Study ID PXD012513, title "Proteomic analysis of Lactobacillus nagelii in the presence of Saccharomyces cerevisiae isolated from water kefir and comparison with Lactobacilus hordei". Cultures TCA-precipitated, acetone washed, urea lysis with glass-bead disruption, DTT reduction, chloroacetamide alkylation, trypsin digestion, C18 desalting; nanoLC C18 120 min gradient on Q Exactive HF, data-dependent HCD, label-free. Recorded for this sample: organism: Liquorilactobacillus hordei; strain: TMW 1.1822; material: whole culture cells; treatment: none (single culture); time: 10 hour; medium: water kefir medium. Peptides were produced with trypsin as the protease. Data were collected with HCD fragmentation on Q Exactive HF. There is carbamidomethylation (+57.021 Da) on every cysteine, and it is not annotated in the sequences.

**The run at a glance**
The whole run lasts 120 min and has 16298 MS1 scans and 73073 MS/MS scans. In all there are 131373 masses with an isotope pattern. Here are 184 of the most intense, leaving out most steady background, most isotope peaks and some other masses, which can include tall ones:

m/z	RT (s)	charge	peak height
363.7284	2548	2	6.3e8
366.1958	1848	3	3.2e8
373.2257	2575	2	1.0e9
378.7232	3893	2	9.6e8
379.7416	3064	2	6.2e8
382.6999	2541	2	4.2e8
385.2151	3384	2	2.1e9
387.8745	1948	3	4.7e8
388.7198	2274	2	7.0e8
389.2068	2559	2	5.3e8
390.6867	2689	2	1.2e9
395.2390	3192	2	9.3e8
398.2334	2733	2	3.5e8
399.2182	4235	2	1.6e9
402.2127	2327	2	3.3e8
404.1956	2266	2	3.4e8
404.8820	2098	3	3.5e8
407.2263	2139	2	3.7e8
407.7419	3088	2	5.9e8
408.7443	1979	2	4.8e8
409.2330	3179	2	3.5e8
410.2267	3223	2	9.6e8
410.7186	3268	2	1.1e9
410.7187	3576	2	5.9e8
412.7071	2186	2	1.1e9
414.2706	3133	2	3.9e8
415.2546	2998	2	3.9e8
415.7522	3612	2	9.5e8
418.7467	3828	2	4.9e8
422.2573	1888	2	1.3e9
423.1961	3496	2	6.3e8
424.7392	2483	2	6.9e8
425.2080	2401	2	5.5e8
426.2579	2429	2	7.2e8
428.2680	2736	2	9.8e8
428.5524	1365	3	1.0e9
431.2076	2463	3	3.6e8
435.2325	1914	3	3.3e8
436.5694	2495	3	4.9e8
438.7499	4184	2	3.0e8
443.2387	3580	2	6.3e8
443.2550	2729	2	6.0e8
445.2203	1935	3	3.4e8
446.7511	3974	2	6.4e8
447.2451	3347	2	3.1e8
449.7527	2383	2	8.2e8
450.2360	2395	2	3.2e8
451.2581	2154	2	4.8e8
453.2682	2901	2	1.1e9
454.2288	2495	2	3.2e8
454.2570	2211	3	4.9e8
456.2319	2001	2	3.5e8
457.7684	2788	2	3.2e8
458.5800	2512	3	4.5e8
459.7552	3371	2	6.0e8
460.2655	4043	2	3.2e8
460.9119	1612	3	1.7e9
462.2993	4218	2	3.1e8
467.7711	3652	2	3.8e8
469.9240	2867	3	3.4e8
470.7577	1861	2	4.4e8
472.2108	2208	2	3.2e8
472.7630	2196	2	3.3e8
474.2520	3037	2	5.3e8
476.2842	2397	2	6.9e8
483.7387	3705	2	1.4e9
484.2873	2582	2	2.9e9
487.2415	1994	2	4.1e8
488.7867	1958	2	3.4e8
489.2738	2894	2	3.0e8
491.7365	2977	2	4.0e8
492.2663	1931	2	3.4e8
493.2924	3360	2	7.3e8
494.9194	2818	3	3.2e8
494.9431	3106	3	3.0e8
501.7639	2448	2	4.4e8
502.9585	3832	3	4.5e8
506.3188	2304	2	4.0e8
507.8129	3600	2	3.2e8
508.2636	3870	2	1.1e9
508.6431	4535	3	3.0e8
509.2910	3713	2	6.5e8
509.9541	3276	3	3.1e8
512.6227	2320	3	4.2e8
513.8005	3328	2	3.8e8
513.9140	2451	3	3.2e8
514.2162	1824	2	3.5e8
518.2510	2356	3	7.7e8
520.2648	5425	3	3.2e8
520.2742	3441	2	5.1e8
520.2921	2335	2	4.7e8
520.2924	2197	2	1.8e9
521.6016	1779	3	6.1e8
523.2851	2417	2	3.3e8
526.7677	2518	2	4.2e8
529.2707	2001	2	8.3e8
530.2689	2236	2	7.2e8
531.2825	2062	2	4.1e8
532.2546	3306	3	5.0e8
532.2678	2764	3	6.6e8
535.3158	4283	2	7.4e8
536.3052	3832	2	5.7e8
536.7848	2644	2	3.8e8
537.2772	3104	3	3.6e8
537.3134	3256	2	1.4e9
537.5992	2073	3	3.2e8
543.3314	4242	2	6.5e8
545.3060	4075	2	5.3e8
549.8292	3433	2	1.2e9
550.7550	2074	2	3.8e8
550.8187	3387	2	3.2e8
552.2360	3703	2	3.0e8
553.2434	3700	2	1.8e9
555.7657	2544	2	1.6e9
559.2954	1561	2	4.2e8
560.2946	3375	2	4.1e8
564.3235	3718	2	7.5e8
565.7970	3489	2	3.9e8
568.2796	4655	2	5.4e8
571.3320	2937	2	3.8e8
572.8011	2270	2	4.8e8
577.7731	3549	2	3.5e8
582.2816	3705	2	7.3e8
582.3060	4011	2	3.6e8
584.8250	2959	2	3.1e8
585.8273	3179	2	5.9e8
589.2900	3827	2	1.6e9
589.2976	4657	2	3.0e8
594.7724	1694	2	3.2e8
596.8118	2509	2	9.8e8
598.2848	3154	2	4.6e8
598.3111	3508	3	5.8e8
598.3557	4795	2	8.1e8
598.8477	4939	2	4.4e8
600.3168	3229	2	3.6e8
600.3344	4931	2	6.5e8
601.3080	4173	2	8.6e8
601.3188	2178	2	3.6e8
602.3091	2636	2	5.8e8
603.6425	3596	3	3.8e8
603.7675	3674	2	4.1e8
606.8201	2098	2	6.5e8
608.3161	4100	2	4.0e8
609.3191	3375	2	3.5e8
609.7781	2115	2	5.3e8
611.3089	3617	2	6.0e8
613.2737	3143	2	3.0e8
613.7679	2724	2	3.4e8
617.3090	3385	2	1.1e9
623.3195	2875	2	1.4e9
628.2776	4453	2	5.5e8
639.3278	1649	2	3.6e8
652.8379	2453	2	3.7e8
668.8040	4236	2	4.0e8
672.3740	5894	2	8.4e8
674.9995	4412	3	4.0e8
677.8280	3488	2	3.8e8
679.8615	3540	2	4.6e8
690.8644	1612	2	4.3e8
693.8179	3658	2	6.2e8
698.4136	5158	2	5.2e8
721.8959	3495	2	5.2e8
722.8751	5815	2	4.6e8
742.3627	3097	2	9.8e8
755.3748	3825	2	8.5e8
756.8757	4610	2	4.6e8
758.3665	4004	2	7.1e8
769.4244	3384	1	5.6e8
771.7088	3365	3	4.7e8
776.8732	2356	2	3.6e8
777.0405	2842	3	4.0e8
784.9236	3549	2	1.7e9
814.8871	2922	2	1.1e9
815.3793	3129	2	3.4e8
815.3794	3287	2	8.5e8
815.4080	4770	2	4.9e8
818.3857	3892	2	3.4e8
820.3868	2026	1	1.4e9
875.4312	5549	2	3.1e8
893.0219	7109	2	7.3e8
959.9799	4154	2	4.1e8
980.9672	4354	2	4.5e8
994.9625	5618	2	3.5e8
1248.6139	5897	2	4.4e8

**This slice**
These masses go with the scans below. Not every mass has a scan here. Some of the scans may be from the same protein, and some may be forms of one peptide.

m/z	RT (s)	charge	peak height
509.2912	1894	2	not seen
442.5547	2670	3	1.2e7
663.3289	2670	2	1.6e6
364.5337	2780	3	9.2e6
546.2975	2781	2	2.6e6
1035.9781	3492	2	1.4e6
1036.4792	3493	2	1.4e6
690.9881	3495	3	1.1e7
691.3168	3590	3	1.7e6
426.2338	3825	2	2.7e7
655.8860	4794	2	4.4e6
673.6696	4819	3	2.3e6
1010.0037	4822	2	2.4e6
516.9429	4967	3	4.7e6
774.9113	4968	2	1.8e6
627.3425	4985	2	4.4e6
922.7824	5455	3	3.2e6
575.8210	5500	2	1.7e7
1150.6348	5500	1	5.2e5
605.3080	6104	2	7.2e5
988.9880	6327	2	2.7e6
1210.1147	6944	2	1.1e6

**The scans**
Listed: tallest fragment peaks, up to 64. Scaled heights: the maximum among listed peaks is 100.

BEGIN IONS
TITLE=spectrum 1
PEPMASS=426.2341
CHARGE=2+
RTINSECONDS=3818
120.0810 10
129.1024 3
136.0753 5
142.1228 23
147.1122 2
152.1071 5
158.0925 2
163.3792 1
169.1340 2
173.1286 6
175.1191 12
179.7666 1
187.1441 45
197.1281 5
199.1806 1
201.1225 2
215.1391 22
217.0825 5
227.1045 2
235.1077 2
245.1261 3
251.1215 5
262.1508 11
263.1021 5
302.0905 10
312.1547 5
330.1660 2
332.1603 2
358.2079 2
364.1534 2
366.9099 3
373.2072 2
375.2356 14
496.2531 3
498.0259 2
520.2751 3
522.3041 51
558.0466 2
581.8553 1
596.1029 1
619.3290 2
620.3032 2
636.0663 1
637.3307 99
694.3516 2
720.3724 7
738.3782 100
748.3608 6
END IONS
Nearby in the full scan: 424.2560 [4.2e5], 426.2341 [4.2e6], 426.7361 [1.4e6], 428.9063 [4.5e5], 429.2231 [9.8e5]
Assignments: 175.12 = y(1) | 262.15 = y(2) | 375.24 = y(3) | 522.30 = y(4) | 637.33 = y(5) | 738.38 = y(6) | 215.14 = b(2) | 330.17 = b(3) | 158.09 = y(1)-NH3 | 245.13 = y(2)-NH3 | 358.21 = y(3)-NH3 | 620.30 = y(5)-NH3 | 720.37 = y(6)-H2O | 197.13 = b(2)-H2O | 312.15 = b(3)-H2O | 187.14 = a(2) | 173.13 = int. LS-CO | 201.12 = int. LS | 217.08 = int. TD | 235.11 = int. DF-CO | 263.10 = int. DF | 364.15 = int. TDF | 120.08 = imm(F)
Peptide candidates: {"ITDFLSR": "near certain, 99%"}
Source protein: Adenylosuccinate synthetase (purA, A0A3Q8CWR7, Liquorilactobacillus hordei)

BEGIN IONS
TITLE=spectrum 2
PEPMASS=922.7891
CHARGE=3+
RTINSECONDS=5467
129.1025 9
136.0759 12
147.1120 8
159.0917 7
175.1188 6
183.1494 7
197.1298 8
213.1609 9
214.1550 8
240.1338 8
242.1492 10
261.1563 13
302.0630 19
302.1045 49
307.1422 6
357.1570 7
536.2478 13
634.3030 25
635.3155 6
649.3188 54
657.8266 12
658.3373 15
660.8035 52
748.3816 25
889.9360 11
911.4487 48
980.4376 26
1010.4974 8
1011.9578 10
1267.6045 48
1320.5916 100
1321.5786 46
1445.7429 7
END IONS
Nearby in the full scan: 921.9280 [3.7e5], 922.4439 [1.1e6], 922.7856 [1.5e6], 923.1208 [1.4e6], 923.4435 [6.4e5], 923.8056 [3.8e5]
Assignments: 147.11 = y(1) | 307.14 = y(2) | 536.25 = y(4) | 980.44 = y(8) | 1320.59 = y(11) | 660.80 = y(11)^2 | 242.15 = b(2) | 1445.74 = b(12) | 129.10 = y(1)-H2O | 657.83 = b(11)-H2O^2 | 214.16 = a(2) | 136.08 = imm(Y) | 159.09 = imm(W)
Peptide candidates: {"QLAQCKPIYETLPGWSEDITQCK picked at isotope +1": "very likely, 90%"}
Source protein: Adenylosuccinate synthetase (purA, A0A3Q8CWR7, Liquorilactobacillus hordei)

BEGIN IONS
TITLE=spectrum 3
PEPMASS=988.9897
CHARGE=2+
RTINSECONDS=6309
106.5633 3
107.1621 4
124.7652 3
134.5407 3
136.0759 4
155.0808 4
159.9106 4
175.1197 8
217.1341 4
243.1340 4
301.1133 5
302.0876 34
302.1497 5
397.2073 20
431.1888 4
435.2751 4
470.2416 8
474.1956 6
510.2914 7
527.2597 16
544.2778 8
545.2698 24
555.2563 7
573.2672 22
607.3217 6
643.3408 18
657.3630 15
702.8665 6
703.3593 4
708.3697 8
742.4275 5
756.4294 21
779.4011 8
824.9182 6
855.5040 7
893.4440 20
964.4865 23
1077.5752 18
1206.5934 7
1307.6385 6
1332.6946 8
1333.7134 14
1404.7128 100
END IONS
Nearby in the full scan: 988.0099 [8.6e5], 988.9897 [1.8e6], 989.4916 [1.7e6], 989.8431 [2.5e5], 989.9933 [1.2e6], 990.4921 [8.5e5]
Assignments: 175.12 = y(1) | 435.28 = y(3) | 607.32 = y(5) | 708.37 = y(6) | 779.40 = y(7) | 893.44 = y(8) | 964.49 = y(9) | 1077.58 = y(10) | 1206.59 = y(11) | 1307.64 = y(12) | 1404.71 = y(13) | 702.87 = y(13)^2 | 824.92 = y(15)^2 | 573.27 = b(6) | 555.26 = b(6)-H2O | 545.27 = a(6) | 155.08 = int. GP | 243.13 = int. EL | 302.15 = int. GPF
Peptide candidates: {"VGDGPFPTELANATGDFIR": "near certain, 99%"}
Source protein: Adenylosuccinate synthetase (purA, A0A3Q8CWR7, Liquorilactobacillus hordei)

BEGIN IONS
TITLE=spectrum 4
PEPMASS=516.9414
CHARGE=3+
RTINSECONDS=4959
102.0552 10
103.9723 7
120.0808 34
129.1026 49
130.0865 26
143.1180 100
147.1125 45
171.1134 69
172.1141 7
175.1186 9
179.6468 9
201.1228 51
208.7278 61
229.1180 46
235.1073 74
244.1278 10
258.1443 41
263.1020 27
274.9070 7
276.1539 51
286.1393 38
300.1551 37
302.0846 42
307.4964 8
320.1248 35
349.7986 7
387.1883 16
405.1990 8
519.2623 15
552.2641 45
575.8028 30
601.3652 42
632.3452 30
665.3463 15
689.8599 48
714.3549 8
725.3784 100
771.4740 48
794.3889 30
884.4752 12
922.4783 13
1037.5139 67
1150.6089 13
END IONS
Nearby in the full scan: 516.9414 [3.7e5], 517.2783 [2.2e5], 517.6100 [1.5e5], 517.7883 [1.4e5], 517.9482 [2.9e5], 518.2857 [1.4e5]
Assignments: 147.11 = y(1) | 276.15 = y(2) | 405.20 = y(3) | 552.26 = y(4) | 665.35 = y(5) | 794.39 = y(6) | 922.48 = y(7) | 1037.51 = y(8) | 519.26 = y(8)^2 | 1150.61 = y(9) | 575.80 = y(9)^2 | 632.35 = y(10)^2 | 689.86 = y(11)^2 | 725.38 = y(12)^2 | 171.11 = b(2) | 286.14 = b(3) | 884.48 = b(8) | 129.10 = y(1)-H2O | 130.09 = y(1)-NH3 | 387.19 = y(3)-H2O | 143.12 = a(2) | 258.14 = a(3) | 201.12 = int. DL-CO | 229.12 = int. DL | 244.13 = int. DK | 300.16 = int. ADL | 102.06 = imm(E) | 120.08 = imm(F)
Peptide candidates: {"VADLLDKEIFEEK": "near certain, 99%"}
Source protein: Adenylosuccinate synthetase (purA, A0A3Q8CWR7, Liquorilactobacillus hordei)

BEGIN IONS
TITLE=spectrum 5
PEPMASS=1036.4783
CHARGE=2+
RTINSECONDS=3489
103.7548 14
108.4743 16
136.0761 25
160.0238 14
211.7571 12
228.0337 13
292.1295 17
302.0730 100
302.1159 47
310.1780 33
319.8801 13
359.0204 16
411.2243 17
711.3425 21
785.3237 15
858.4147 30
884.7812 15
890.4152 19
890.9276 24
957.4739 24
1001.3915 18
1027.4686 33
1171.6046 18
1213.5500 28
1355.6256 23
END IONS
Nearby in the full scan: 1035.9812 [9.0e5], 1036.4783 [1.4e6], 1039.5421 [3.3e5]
Assignments: 310.18 = y(2) | 411.22 = y(3) | 711.34 = y(6) | 858.41 = y(7) | 957.47 = y(8) | 1171.60 = y(10) | 890.42 = y(17)^2 | 292.13 = b(2) | 1001.39 = b(10) | 1213.55 = b(12) | 1027.47 = parent-NH3^2 | 136.08 = imm(Y)
Peptide candidates: {"YQGGDNAGHTIVFNGETYK picked at isotope +1": "very likely, 90%"}
Source protein: Adenylosuccinate synthetase (purA, A0A3Q8CWR7, Liquorilactobacillus hordei)

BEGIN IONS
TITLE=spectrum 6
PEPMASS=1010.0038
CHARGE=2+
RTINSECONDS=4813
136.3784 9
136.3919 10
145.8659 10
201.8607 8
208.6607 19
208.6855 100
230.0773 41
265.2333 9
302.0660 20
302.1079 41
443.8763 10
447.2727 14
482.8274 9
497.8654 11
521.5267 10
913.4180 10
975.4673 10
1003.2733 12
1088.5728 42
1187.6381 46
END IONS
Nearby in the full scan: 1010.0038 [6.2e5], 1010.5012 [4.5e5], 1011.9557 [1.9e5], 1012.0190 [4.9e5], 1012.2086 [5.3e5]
Assignments: 447.27 = y(4) | 1088.57 = y(10) | 1187.64 = y(11) | 230.08 = b(2) | 913.42 = b(9)-H2O
Peptide candidates: {"DNVTDTSVVLNDALDSGKR": "very likely, 90%"}
Source protein: Adenylosuccinate synthetase (purA, A0A3Q8CWR7, Liquorilactobacillus hordei)

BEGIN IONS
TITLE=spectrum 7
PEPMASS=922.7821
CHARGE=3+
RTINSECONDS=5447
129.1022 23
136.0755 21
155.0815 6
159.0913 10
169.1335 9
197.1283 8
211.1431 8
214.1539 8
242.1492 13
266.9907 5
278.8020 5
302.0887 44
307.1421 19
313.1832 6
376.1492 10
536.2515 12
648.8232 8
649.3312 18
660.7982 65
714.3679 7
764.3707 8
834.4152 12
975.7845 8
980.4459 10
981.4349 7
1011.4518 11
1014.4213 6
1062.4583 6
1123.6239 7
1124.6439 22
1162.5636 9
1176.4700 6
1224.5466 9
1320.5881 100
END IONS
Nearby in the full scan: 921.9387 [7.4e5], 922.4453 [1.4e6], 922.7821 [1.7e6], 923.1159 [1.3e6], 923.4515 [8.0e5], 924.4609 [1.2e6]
Assignments: 307.14 = y(2) | 536.25 = y(4) | 649.33 = y(5) | 764.37 = y(6) | 980.45 = y(8) | 1320.59 = y(11) | 660.80 = y(11)^2 | 242.15 = b(2) | 313.18 = b(3) | 129.10 = y(1)-H2O | 714.37 = b(12)-H2O^2 | 214.15 = a(2) | 155.08 = int. PG | 211.14 = int. PI | 136.08 = imm(Y) | 159.09 = imm(W)
Peptide candidates: {"QLAQCKPIYETLPGWSEDITQCK picked at isotope +1": "very likely, 90%"}
Source protein: Adenylosuccinate synthetase (purA, A0A3Q8CWR7, Liquorilactobacillus hordei)

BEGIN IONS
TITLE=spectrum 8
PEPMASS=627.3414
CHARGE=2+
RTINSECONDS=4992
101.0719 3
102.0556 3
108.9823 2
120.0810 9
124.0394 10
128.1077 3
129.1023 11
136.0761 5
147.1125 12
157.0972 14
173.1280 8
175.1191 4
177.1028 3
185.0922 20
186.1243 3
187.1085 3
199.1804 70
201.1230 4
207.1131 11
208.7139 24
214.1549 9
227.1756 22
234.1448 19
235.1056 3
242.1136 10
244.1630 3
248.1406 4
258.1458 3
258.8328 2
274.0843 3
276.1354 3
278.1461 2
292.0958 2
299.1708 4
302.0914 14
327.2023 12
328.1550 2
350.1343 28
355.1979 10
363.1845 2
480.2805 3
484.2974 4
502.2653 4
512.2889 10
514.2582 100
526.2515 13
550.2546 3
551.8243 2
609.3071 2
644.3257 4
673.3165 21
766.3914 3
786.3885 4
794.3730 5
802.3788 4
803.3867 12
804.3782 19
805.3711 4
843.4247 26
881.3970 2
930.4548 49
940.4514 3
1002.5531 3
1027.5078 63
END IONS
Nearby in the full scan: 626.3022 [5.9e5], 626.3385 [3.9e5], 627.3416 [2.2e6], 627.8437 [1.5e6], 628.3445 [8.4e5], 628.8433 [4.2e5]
Assignments: 147.11 = y(1) | 234.14 = y(2) | 363.18 = y(3) | 526.25 = y(4) | 673.32 = y(5) | 843.42 = y(7) | 930.45 = y(8) | 1027.51 = y(9) | 514.26 = y(9)^2 | 227.18 = b(2) | 129.10 = y(1)-H2O | 328.16 = y(5)-H2O^2 | 199.18 = a(2) | 157.10 = int. PS-CO | 185.09 = int. PS | 242.11 = int. PSG | 258.15 = int. SGI | 355.20 = int. IPSG | 502.27 = int. PSGIF | 102.06 = imm(E) | 120.08 = imm(F) | 136.08 = imm(Y)
Peptide candidates: {"LIPSGIFYESK": "near certain, 99%"}
Source protein: Adenylosuccinate synthetase (purA, A0A3Q8CWR7, Liquorilactobacillus hordei)

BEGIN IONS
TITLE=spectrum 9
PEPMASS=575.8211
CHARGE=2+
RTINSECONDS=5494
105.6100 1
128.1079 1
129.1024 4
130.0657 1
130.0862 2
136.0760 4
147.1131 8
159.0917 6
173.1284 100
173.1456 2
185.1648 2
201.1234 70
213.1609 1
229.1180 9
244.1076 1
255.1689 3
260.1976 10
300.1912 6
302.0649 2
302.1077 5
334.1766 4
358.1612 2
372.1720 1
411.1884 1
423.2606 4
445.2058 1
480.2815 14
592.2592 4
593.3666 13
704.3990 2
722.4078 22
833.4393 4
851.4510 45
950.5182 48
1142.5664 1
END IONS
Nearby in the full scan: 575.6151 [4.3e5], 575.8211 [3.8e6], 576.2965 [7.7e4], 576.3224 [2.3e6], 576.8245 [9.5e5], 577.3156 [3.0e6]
Assignments: 147.11 = y(1) | 260.20 = y(2) | 423.26 = y(3) | 480.28 = y(4) | 593.37 = y(5) | 722.41 = y(6) | 851.45 = y(7) | 950.52 = y(8) | 201.12 = b(2) | 300.19 = b(3) | 129.10 = y(1)-H2O | 130.09 = y(1)-NH3 | 704.40 = y(6)-H2O | 833.44 = y(7)-H2O | 173.13 = a(2) | 185.16 = int. LV-CO | 213.16 = int. LV | 229.12 = int. VE | 334.18 = int. LGY | 358.16 = int. VEE | 136.08 = imm(Y)
Peptide candidates: {"SLVEELGYLK": "near certain, 99%"}
Source protein: Adenylosuccinate synthetase (purA, A0A3Q8CWR7, Liquorilactobacillus hordei)

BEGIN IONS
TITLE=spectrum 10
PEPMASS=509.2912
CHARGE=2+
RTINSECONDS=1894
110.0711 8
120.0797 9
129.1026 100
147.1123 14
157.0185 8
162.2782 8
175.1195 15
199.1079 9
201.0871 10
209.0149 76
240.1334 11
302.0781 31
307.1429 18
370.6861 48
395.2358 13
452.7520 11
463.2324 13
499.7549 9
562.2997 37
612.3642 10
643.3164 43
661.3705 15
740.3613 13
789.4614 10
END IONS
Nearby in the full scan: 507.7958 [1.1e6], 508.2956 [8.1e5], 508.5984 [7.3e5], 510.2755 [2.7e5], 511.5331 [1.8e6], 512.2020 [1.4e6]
Assignments: 147.11 = y(1) | 307.14 = y(2) | 463.23 = y(4) | 562.30 = y(5) | 661.37 = y(6) | 789.46 = y(7) | 395.24 = y(7)^2 | 452.75 = y(8)^2 | 612.36 = b(6) | 129.10 = y(1)-H2O
Peptide candidates: {"IDKVVGVCK": "near certain, 99%"}
Source protein: Adenylosuccinate synthetase (purA, A0A3Q8CWR7, Liquorilactobacillus hordei)

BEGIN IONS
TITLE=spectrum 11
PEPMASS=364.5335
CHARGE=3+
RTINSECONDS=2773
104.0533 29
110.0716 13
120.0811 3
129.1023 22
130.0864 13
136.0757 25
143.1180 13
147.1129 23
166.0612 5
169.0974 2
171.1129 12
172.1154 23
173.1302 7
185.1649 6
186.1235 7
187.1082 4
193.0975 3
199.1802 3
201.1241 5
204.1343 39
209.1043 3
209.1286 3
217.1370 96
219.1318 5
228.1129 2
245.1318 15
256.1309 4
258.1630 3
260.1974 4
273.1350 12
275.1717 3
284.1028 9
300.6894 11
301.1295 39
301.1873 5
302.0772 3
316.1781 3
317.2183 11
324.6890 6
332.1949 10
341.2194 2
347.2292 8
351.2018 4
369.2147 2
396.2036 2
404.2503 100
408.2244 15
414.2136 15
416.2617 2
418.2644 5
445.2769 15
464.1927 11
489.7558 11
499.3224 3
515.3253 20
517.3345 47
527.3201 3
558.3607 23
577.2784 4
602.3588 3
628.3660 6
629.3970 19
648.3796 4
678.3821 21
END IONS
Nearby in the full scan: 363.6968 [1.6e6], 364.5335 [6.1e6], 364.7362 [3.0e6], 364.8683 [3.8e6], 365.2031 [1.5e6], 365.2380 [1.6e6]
Assignments: 147.11 = y(1) | 260.20 = y(2) | 347.23 = y(3) | 418.26 = y(4) | 258.16 = y(5)^2 | 678.38 = y(6) | 408.22 = y(7)^2 | 489.76 = y(8)^2 | 414.21 = b(3) | 577.28 = b(4) | 129.10 = y(1)-H2O | 130.09 = y(1)-NH3 | 201.12 = y(4)-NH3^2 | 396.20 = b(3)-H2O | 256.13 = int. PAS | 369.21 = int. PASL | 464.19 = int. YHY | 110.07 = imm(H) | 136.08 = imm(Y)
Peptide candidates: {"IYHYPASLK": "near certain, 99%"}
Source protein: Adenylosuccinate synthetase (purA, A0A3Q8CWR7, Liquorilactobacillus hordei)

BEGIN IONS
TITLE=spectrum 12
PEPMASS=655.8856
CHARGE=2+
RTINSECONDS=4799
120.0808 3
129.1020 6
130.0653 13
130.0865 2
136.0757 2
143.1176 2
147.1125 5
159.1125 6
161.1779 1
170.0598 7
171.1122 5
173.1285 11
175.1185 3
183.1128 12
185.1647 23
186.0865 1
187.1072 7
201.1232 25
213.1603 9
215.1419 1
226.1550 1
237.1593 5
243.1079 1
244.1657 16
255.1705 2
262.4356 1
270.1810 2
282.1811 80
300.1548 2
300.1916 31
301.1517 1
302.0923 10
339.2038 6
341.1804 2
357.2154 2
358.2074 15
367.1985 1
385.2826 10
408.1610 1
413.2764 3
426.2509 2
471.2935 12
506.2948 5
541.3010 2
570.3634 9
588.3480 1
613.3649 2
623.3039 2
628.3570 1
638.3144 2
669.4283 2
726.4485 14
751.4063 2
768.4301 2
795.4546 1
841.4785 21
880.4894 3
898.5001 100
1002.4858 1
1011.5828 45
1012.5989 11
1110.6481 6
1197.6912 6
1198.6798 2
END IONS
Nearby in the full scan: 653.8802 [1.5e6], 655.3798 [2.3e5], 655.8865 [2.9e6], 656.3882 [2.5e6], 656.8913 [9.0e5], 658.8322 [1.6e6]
Assignments: 147.11 = y(1) | 244.17 = y(2) | 358.21 = y(3) | 471.29 = y(4) | 570.36 = y(5) | 669.43 = y(6) | 726.45 = y(7) | 841.48 = y(8) | 898.50 = y(9) | 1011.58 = y(10) | 506.29 = y(10)^2 | 1110.65 = y(11) | 1197.69 = y(12) | 201.12 = b(2) | 300.19 = b(3) | 413.28 = b(4) | 129.10 = y(1)-H2O | 130.09 = y(1)-NH3 | 226.16 = y(2)-H2O | 341.18 = y(3)-NH3 | 183.11 = b(2)-H2O | 282.18 = b(3)-H2O | 173.13 = a(2) | 385.28 = a(4) | 143.12 = int. IG-CO | 159.11 = int. SV-CO | 171.11 = int. IG | 185.16 = int. VI-CO | 187.11 = int. SV | 213.16 = int. VI | 270.18 = int. VIG | 357.22 = int. SVIG
Peptide candidates: {"ISVIGN[Deamidated]GVVLNPK": "near certain, 99%"}
Source protein: Adenylosuccinate synthetase (purA, A0A3Q8CWR7, Liquorilactobacillus hordei)

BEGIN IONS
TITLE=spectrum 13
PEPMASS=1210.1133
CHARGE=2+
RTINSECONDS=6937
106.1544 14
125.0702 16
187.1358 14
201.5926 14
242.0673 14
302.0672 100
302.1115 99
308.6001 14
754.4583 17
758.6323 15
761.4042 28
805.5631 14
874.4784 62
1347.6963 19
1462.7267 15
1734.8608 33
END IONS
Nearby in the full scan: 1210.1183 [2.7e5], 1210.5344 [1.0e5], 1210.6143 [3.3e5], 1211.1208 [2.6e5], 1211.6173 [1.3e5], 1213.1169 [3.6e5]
Assignments: 761.40 = y(7) | 874.48 = y(8) | 1347.70 = y(12) | 1734.86 = y(15)
Peptide candidates: {"VSGLTNLCLNCVDVLTGLDEVK": "toss-up, 60%", "none of these": "toss-up, 40%"}
Source protein: Adenylosuccinate synthetase (purA, A0A3Q8CWR7, Liquorilactobacillus hordei), if the peptide is right

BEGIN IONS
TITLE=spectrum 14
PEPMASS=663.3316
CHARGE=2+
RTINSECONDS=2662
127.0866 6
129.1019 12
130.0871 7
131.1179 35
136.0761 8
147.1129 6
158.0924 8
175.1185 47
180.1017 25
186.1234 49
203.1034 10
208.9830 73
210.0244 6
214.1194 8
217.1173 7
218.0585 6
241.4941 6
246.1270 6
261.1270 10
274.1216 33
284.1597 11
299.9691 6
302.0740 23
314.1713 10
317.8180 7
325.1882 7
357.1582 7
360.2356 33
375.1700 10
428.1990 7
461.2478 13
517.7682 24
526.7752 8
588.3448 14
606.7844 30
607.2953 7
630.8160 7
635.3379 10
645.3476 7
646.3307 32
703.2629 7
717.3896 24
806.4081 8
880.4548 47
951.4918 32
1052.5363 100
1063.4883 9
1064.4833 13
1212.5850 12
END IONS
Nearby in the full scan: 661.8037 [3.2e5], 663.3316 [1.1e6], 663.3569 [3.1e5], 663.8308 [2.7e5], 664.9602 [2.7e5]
Assignments: 175.12 = y(1) | 360.24 = y(3) | 588.34 = y(5) | 717.39 = y(6) | 880.45 = y(7) | 951.49 = y(8) | 1052.54 = y(9) | 526.78 = y(9)^2 | 1212.59 = y(10) | 606.78 = y(10)^2 | 274.12 = b(2) | 375.17 = b(3) | 158.09 = y(1)-NH3 | 517.77 = y(9)-H2O^2 | 357.16 = b(3)-H2O | 428.20 = b(4)-H2O | 246.13 = a(2) | 186.12 = int. GK | 136.08 = imm(Y)
Peptide candidates: {"ICTAYELDGKR": "near certain, 99%"}
Source protein: Adenylosuccinate synthetase (purA, A0A3Q8CWR7, Liquorilactobacillus hordei)

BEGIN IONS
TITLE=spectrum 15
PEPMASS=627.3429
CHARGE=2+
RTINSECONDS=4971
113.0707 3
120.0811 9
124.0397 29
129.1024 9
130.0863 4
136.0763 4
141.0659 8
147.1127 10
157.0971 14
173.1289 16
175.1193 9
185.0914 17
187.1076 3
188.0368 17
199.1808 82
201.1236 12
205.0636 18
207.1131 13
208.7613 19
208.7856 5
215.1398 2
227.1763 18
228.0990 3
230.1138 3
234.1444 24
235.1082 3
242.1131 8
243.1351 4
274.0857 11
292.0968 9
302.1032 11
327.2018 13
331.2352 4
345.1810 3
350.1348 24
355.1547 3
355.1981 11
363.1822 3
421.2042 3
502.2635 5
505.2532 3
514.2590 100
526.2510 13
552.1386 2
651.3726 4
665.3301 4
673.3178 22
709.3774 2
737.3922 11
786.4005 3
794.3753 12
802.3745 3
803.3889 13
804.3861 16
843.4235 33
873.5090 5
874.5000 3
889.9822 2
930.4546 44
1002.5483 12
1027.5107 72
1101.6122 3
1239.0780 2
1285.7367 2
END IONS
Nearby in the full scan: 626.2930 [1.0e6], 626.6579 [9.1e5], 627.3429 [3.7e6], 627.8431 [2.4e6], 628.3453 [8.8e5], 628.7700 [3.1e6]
Same precursor as scan 8 and at about the same time. Shared peaks include that scan's y(2), y(3), y(4), y(5), y(7), y(8), y(9) and y(9)^2.
Assignments: 147.11 = y(1) | 234.14 = y(2) | 363.18 = y(3) | 526.25 = y(4) | 673.32 = y(5) | 786.40 = y(6) | 843.42 = y(7) | 930.45 = y(8) | 1027.51 = y(9) | 514.26 = y(9)^2 | 227.18 = b(2) | 129.10 = y(1)-H2O | 130.09 = y(1)-NH3 | 345.18 = y(3)-H2O | 505.25 = y(9)-H2O^2 | 199.18 = a(2) | 157.10 = int. PS-CO | 185.09 = int. PS | 242.11 = int. PSG | 355.20 = int. IPSG | 502.26 = int. PSGIF | 665.33 = int. PSGIFY | 120.08 = imm(F) | 136.08 = imm(Y)
Peptide candidates: {"LIPSGIFYESK": "near certain, 99%"}
Source protein: Adenylosuccinate synthetase (purA, A0A3Q8CWR7, Liquorilactobacillus hordei)

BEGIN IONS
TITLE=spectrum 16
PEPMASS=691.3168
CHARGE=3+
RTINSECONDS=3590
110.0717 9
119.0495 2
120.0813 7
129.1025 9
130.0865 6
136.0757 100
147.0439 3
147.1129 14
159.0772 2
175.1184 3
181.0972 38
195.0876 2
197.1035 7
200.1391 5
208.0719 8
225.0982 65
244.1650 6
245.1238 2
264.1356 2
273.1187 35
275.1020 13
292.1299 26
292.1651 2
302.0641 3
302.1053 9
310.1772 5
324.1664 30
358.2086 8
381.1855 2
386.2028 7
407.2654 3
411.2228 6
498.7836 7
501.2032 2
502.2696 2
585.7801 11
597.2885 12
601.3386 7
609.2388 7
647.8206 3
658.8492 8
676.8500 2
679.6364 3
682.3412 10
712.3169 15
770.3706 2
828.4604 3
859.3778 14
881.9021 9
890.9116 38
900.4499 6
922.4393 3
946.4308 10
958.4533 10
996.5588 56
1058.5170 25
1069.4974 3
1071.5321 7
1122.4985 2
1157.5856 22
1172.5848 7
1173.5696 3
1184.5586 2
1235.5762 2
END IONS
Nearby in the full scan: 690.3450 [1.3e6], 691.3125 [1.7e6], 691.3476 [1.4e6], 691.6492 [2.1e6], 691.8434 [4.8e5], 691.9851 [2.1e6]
Assignments: 147.11 = y(1) | 310.18 = y(2) | 411.22 = y(3) | 597.29 = y(5) | 712.32 = y(6) | 859.38 = y(7) | 958.45 = y(8) | 1071.53 = y(9) | 1172.58 = y(10) | 890.91 = y(17)^2 | 292.13 = b(2) | 501.20 = b(10)^2 | 129.10 = y(1)-H2O | 130.09 = y(1)-NH3 | 292.17 = y(2)-H2O | 946.43 = y(18)-NH3^2 | 275.10 = b(2)-NH3 | 264.14 = a(2) | 195.09 = int. GH | 110.07 = imm(H) | 120.08 = imm(F) | 136.08 = imm(Y)
Peptide candidates: {"YQGGDNAGHTIVFN[Deamidated]GETYK": "near certain, 99%"}
Source protein: Adenylosuccinate synthetase (purA, A0A3Q8CWR7, Liquorilactobacillus hordei)

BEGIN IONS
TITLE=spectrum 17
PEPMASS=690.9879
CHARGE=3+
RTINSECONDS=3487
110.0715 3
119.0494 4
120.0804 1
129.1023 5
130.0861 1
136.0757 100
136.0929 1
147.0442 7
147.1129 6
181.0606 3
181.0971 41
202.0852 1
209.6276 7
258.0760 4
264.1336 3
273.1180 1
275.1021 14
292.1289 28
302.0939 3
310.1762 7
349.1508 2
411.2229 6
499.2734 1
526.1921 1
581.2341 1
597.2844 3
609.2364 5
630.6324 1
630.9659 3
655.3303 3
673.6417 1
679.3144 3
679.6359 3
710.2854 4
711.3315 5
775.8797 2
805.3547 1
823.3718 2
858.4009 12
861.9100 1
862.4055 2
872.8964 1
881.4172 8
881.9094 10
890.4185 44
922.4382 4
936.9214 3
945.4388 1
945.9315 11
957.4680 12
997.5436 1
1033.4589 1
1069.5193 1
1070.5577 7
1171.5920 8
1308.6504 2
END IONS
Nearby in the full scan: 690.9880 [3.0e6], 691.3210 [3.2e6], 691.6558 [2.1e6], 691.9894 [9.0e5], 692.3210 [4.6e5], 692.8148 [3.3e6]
Against scan 16, this peptide measures about 0.99 Da lighter. Recurring here: that scan's b(2), y(1), y(2), y(3) and y(5). Shifted by that mass: that scan's y(6) to 711.33, y(7) to 858.40, y(8) to 957.47, y(9) to 1070.56, y(10) to 1171.59.
Assignments: 147.11 = y(1) | 310.18 = y(2) | 411.22 = y(3) | 597.28 = y(5) | 711.33 = y(6) | 858.40 = y(7) | 957.47 = y(8) | 1070.56 = y(9) | 1171.59 = y(10) | 1308.65 = y(11) | 775.88 = y(14)^2 | 861.91 = y(16)^2 | 890.42 = y(17)^2 | 292.13 = b(2) | 349.15 = b(3) | 129.10 = y(1)-H2O | 130.09 = y(1)-NH3 | 881.42 = y(17)-H2O^2 | 881.91 = y(17)-NH3^2 | 945.44 = y(18)-H2O^2 | 945.93 = y(18)-NH3^2 | 275.10 = b(2)-NH3 | 264.13 = a(2) | 110.07 = imm(H) | 120.08 = imm(F) | 136.08 = imm(Y) | 862.41 = y(16)^2 13C
Peptide candidates: {"YQGGDNAGHTIVFNGETYK": "near certain, 99%"}
Source protein: Adenylosuccinate synthetase (purA, A0A3Q8CWR7, Liquorilactobacillus hordei)

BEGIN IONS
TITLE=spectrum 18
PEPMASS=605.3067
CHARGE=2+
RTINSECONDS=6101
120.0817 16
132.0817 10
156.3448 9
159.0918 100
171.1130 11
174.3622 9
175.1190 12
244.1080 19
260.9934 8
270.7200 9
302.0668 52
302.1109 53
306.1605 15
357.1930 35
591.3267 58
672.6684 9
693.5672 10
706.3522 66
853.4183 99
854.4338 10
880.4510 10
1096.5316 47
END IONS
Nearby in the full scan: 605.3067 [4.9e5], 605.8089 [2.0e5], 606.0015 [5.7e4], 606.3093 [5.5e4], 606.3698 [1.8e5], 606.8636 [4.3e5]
Assignments: 175.12 = y(1) | 306.16 = y(2) | 591.33 = y(5) | 706.35 = y(6) | 853.42 = y(7) | 1096.53 = y(9) | 171.11 = b(2) | 357.19 = b(3) | 244.11 = int. GW | 120.08 = imm(F) | 159.09 = imm(W)
Peptide candidates: {"IGWFDSVVMR": "near certain, 99%"}
Source protein: Adenylosuccinate synthetase (purA, A0A3Q8CWR7, Liquorilactobacillus hordei)

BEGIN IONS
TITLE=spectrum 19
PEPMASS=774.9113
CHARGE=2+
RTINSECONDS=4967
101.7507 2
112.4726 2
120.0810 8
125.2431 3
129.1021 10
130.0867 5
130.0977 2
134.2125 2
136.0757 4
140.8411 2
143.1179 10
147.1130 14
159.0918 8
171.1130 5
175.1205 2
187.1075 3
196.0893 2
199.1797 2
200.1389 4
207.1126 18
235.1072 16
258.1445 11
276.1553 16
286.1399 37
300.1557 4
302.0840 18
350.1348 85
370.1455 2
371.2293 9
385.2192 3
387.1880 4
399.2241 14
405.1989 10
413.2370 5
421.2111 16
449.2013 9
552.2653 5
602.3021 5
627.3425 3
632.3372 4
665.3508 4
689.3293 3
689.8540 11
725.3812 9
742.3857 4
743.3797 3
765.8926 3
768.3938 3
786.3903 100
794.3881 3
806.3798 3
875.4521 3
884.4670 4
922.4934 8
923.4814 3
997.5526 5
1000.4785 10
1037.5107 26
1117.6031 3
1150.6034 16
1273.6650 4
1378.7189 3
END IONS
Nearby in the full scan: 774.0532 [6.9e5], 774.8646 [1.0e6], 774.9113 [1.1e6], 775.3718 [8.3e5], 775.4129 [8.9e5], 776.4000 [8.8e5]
The same neutral mass as scan 4, in a different charge state and at about the same time. The peaks in common include that scan's y(5), y(6), y(7), y(8), y(9), y(10)^2, y(11)^2 and y(12)^2.
Assignments: 147.11 = y(1) | 276.16 = y(2) | 405.20 = y(3) | 552.27 = y(4) | 665.35 = y(5) | 794.39 = y(6) | 922.49 = y(7) | 1037.51 = y(8) | 1150.60 = y(9) | 632.34 = y(10)^2 | 1378.72 = y(11) | 689.85 = y(11)^2 | 725.38 = y(12)^2 | 171.11 = b(2) | 286.14 = b(3) | 399.22 = b(4) | 627.34 = b(6) | 884.47 = b(8) | 997.55 = b(9) | 1273.67 = b(11) | 129.10 = y(1)-H2O | 130.09 = y(1)-NH3 | 387.19 = y(3)-H2O | 143.12 = a(2) | 258.14 = a(3) | 371.23 = a(4) | 765.89 = parent-H2O^2 | 300.16 = int. ADL | 413.24 = int. ADLL | 120.08 = imm(F)
Peptide candidates: {"VADLLDKEIFEEK": "near certain, 99%"}
Source protein: Adenylosuccinate synthetase (purA, A0A3Q8CWR7, Liquorilactobacillus hordei)

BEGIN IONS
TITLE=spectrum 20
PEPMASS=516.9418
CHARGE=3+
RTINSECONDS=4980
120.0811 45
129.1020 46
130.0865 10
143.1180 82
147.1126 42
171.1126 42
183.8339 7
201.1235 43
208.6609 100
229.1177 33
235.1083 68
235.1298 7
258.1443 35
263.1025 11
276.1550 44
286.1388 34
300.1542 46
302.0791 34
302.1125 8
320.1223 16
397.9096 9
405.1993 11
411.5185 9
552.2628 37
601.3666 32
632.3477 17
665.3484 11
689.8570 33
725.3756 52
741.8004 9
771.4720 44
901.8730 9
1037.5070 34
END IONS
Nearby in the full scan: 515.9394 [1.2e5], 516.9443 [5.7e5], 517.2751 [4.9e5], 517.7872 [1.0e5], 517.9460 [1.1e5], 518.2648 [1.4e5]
The same precursor as scan 4 and at about the same time. The peaks in common include scan 4's y(2), y(3), y(4), y(5), y(8), y(10)^2, y(11)^2 and y(12)^2.
Assignments: 147.11 = y(1) | 276.16 = y(2) | 405.20 = y(3) | 552.26 = y(4) | 665.35 = y(5) | 1037.51 = y(8) | 632.35 = y(10)^2 | 689.86 = y(11)^2 | 725.38 = y(12)^2 | 171.11 = b(2) | 286.14 = b(3) | 129.10 = y(1)-H2O | 130.09 = y(1)-NH3 | 143.12 = a(2) | 258.14 = a(3) | 201.12 = int. DL-CO | 229.12 = int. DL | 300.15 = int. ADL | 120.08 = imm(F)
Peptide candidates: {"VADLLDKEIFEEK": "near certain, 99%"}
Source protein: Adenylosuccinate synthetase (purA, A0A3Q8CWR7, Liquorilactobacillus hordei)

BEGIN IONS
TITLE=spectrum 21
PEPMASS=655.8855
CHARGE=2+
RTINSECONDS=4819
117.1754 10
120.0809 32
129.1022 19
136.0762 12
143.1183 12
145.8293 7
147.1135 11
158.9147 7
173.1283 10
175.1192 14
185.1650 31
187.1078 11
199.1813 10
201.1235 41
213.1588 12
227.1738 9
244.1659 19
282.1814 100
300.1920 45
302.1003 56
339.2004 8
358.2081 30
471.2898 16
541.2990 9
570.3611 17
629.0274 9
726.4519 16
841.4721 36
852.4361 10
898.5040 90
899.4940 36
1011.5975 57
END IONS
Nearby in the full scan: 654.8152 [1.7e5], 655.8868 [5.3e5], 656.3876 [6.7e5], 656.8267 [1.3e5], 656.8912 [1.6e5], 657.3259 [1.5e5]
The same precursor as scan 12 and at about the same time. Recurring here: scan 12's y(1), y(2), y(3), y(4), y(5), y(7), y(8) and y(9).
Assignments: 147.11 = y(1) | 244.17 = y(2) | 358.21 = y(3) | 471.29 = y(4) | 570.36 = y(5) | 726.45 = y(7) | 841.47 = y(8) | 898.50 = y(9) | 201.12 = b(2) | 300.19 = b(3) | 129.10 = y(1)-H2O | 282.18 = b(3)-H2O | 173.13 = a(2) | 185.17 = int. VI-CO | 187.11 = int. SV | 213.16 = int. VI
Peptide candidates: {"ISVIGN[Deamidated]GVVLNPK": "near certain, 98%"}
Source protein: Adenylosuccinate synthetase (purA, A0A3Q8CWR7, Liquorilactobacillus hordei)

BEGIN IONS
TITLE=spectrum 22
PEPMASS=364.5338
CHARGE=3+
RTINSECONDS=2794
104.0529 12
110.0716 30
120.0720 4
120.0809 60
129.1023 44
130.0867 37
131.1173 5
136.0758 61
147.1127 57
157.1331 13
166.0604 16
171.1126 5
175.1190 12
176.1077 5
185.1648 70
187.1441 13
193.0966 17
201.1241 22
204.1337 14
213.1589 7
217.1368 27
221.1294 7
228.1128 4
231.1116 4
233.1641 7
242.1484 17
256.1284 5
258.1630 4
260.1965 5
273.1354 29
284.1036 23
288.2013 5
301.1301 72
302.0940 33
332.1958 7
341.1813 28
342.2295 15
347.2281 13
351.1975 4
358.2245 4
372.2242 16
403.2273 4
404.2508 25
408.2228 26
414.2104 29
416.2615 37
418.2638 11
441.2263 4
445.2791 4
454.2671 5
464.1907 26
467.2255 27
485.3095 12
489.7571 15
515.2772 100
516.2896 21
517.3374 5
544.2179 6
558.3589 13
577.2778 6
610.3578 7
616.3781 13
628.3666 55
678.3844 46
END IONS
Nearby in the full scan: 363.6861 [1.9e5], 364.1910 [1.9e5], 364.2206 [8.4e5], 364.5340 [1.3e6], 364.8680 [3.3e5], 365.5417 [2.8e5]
The same precursor as scan 11 and at about the same time. Recurring here: scan 11's y(1), y(2), y(3), y(4), y(5)^2, y(6), y(7)^2 and y(8)^2.
Assignments: 147.11 = y(1) | 260.20 = y(2) | 347.23 = y(3) | 418.26 = y(4) | 258.16 = y(5)^2 | 678.38 = y(6) | 408.22 = y(7)^2 | 489.76 = y(8)^2 | 414.21 = b(3) | 577.28 = b(4) | 129.10 = y(1)-H2O | 130.09 = y(1)-NH3 | 201.12 = y(4)-NH3^2 | 256.13 = int. PAS | 464.19 = int. YHY | 110.07 = imm(H) | 136.08 = imm(Y)
Peptide candidates: {"IYHYPASLK": "near certain, 99%"}
Source protein: Adenylosuccinate synthetase (purA, A0A3Q8CWR7, Liquorilactobacillus hordei)

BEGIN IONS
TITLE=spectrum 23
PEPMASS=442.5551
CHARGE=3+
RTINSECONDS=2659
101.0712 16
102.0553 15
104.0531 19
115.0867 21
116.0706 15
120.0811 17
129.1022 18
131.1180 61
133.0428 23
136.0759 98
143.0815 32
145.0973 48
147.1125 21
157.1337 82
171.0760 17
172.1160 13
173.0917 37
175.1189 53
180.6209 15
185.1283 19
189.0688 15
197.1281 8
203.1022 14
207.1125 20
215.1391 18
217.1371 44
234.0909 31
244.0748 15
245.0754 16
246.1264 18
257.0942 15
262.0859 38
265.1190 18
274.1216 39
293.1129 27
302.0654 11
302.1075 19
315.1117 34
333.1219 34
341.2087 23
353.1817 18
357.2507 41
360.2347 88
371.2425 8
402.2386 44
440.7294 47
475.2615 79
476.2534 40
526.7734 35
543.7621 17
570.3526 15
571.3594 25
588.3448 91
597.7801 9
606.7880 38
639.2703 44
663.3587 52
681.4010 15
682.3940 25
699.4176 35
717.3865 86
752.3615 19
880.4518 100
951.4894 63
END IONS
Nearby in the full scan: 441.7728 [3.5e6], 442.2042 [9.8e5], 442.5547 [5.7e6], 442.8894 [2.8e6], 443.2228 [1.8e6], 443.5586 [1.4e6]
Same neutral mass as scan 14, at another charge and at about the same time. The peaks in common include scan 14's y(1), y(3), y(5), y(6), y(7), y(8), y(9)^2 and y(10)^2.
Assignments: 175.12 = y(1) | 360.23 = y(3) | 180.62 = y(3)^2 | 475.26 = y(4) | 588.34 = y(5) | 717.39 = y(6) | 880.45 = y(7) | 440.73 = y(7)^2 | 951.49 = y(8) | 526.77 = y(9)^2 | 606.79 = y(10)^2 | 274.12 = b(2) | 597.78 = y(10)-H2O^2 | 246.13 = a(2) | 145.10 = int. TA-CO | 173.09 = int. TA | 234.09 = int. CT-CO | 244.07 = int. CT-H2O | 262.09 = int. CT | 265.12 = int. YE-CO | 293.11 = int. YE | 315.11 = int. CTA-H2O | 333.12 = int. CTA | 102.06 = imm(E) | 133.04 = imm(C(cam)) | 136.08 = imm(Y)
Peptide candidates: {"ICTAYELDGKR": "near certain, 99%"}
Source protein: Adenylosuccinate synthetase (purA, A0A3Q8CWR7, Liquorilactobacillus hordei)

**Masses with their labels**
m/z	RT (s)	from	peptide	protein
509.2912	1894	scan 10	IDKVVGVCK	purA
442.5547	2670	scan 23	ICTAYELDGKR	purA
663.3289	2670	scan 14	ICTAYELDGKR	purA
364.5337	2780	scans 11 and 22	IYHYPASLK	purA
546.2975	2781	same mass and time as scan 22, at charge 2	IYHYPASLK	purA
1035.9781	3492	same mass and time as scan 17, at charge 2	YQGGDNAGHTIVFNGETYK	purA
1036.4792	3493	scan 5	YQGGDNAGHTIVFNGETYK picked at isotope +1	purA
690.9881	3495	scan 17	YQGGDNAGHTIVFNGETYK	purA
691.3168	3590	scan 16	YQGGDNAGHTIVFN[Deamidated]GETYK	purA
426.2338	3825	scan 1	ITDFLSR	purA
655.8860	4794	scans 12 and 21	ISVIGN[Deamidated]GVVLNPK	purA
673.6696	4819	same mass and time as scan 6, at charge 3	DNVTDTSVVLNDALDSGKR	purA
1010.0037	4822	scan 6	DNVTDTSVVLNDALDSGKR	purA
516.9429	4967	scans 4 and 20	VADLLDKEIFEEK	purA
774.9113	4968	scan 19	VADLLDKEIFEEK	purA
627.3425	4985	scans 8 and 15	LIPSGIFYESK	purA
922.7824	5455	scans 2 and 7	QLAQCKPIYETLPGWSEDITQCK picked at isotope +1	purA
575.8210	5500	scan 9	SLVEELGYLK	purA
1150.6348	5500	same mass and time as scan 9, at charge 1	SLVEELGYLK	purA
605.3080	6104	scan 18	IGWFDSVVMR	purA
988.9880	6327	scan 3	VGDGPFPTELANATGDFIR	purA
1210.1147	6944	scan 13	VSGLTNLCLNCVDVLTGLDEVK (uncertain)	purA, if the peptide is right

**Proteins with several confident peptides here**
- Scans 1, 2, 3, 4, 5, 6, 7, 8, 9, 10, 11, 12, 14, 15, 16, 17, 18, 19, 20, 21, 22 and 23: 13 peptides of Adenylosuccinate synthetase (purA, A0A3Q8CWR7, Liquorilactobacillus hordei). These scans cover residues 19-25, 33-51, 54-87, 147-159, 198-216, 258-266, 272-290, 306-315 and 342-384 of its 430 residues. Scan 13 may belong here too.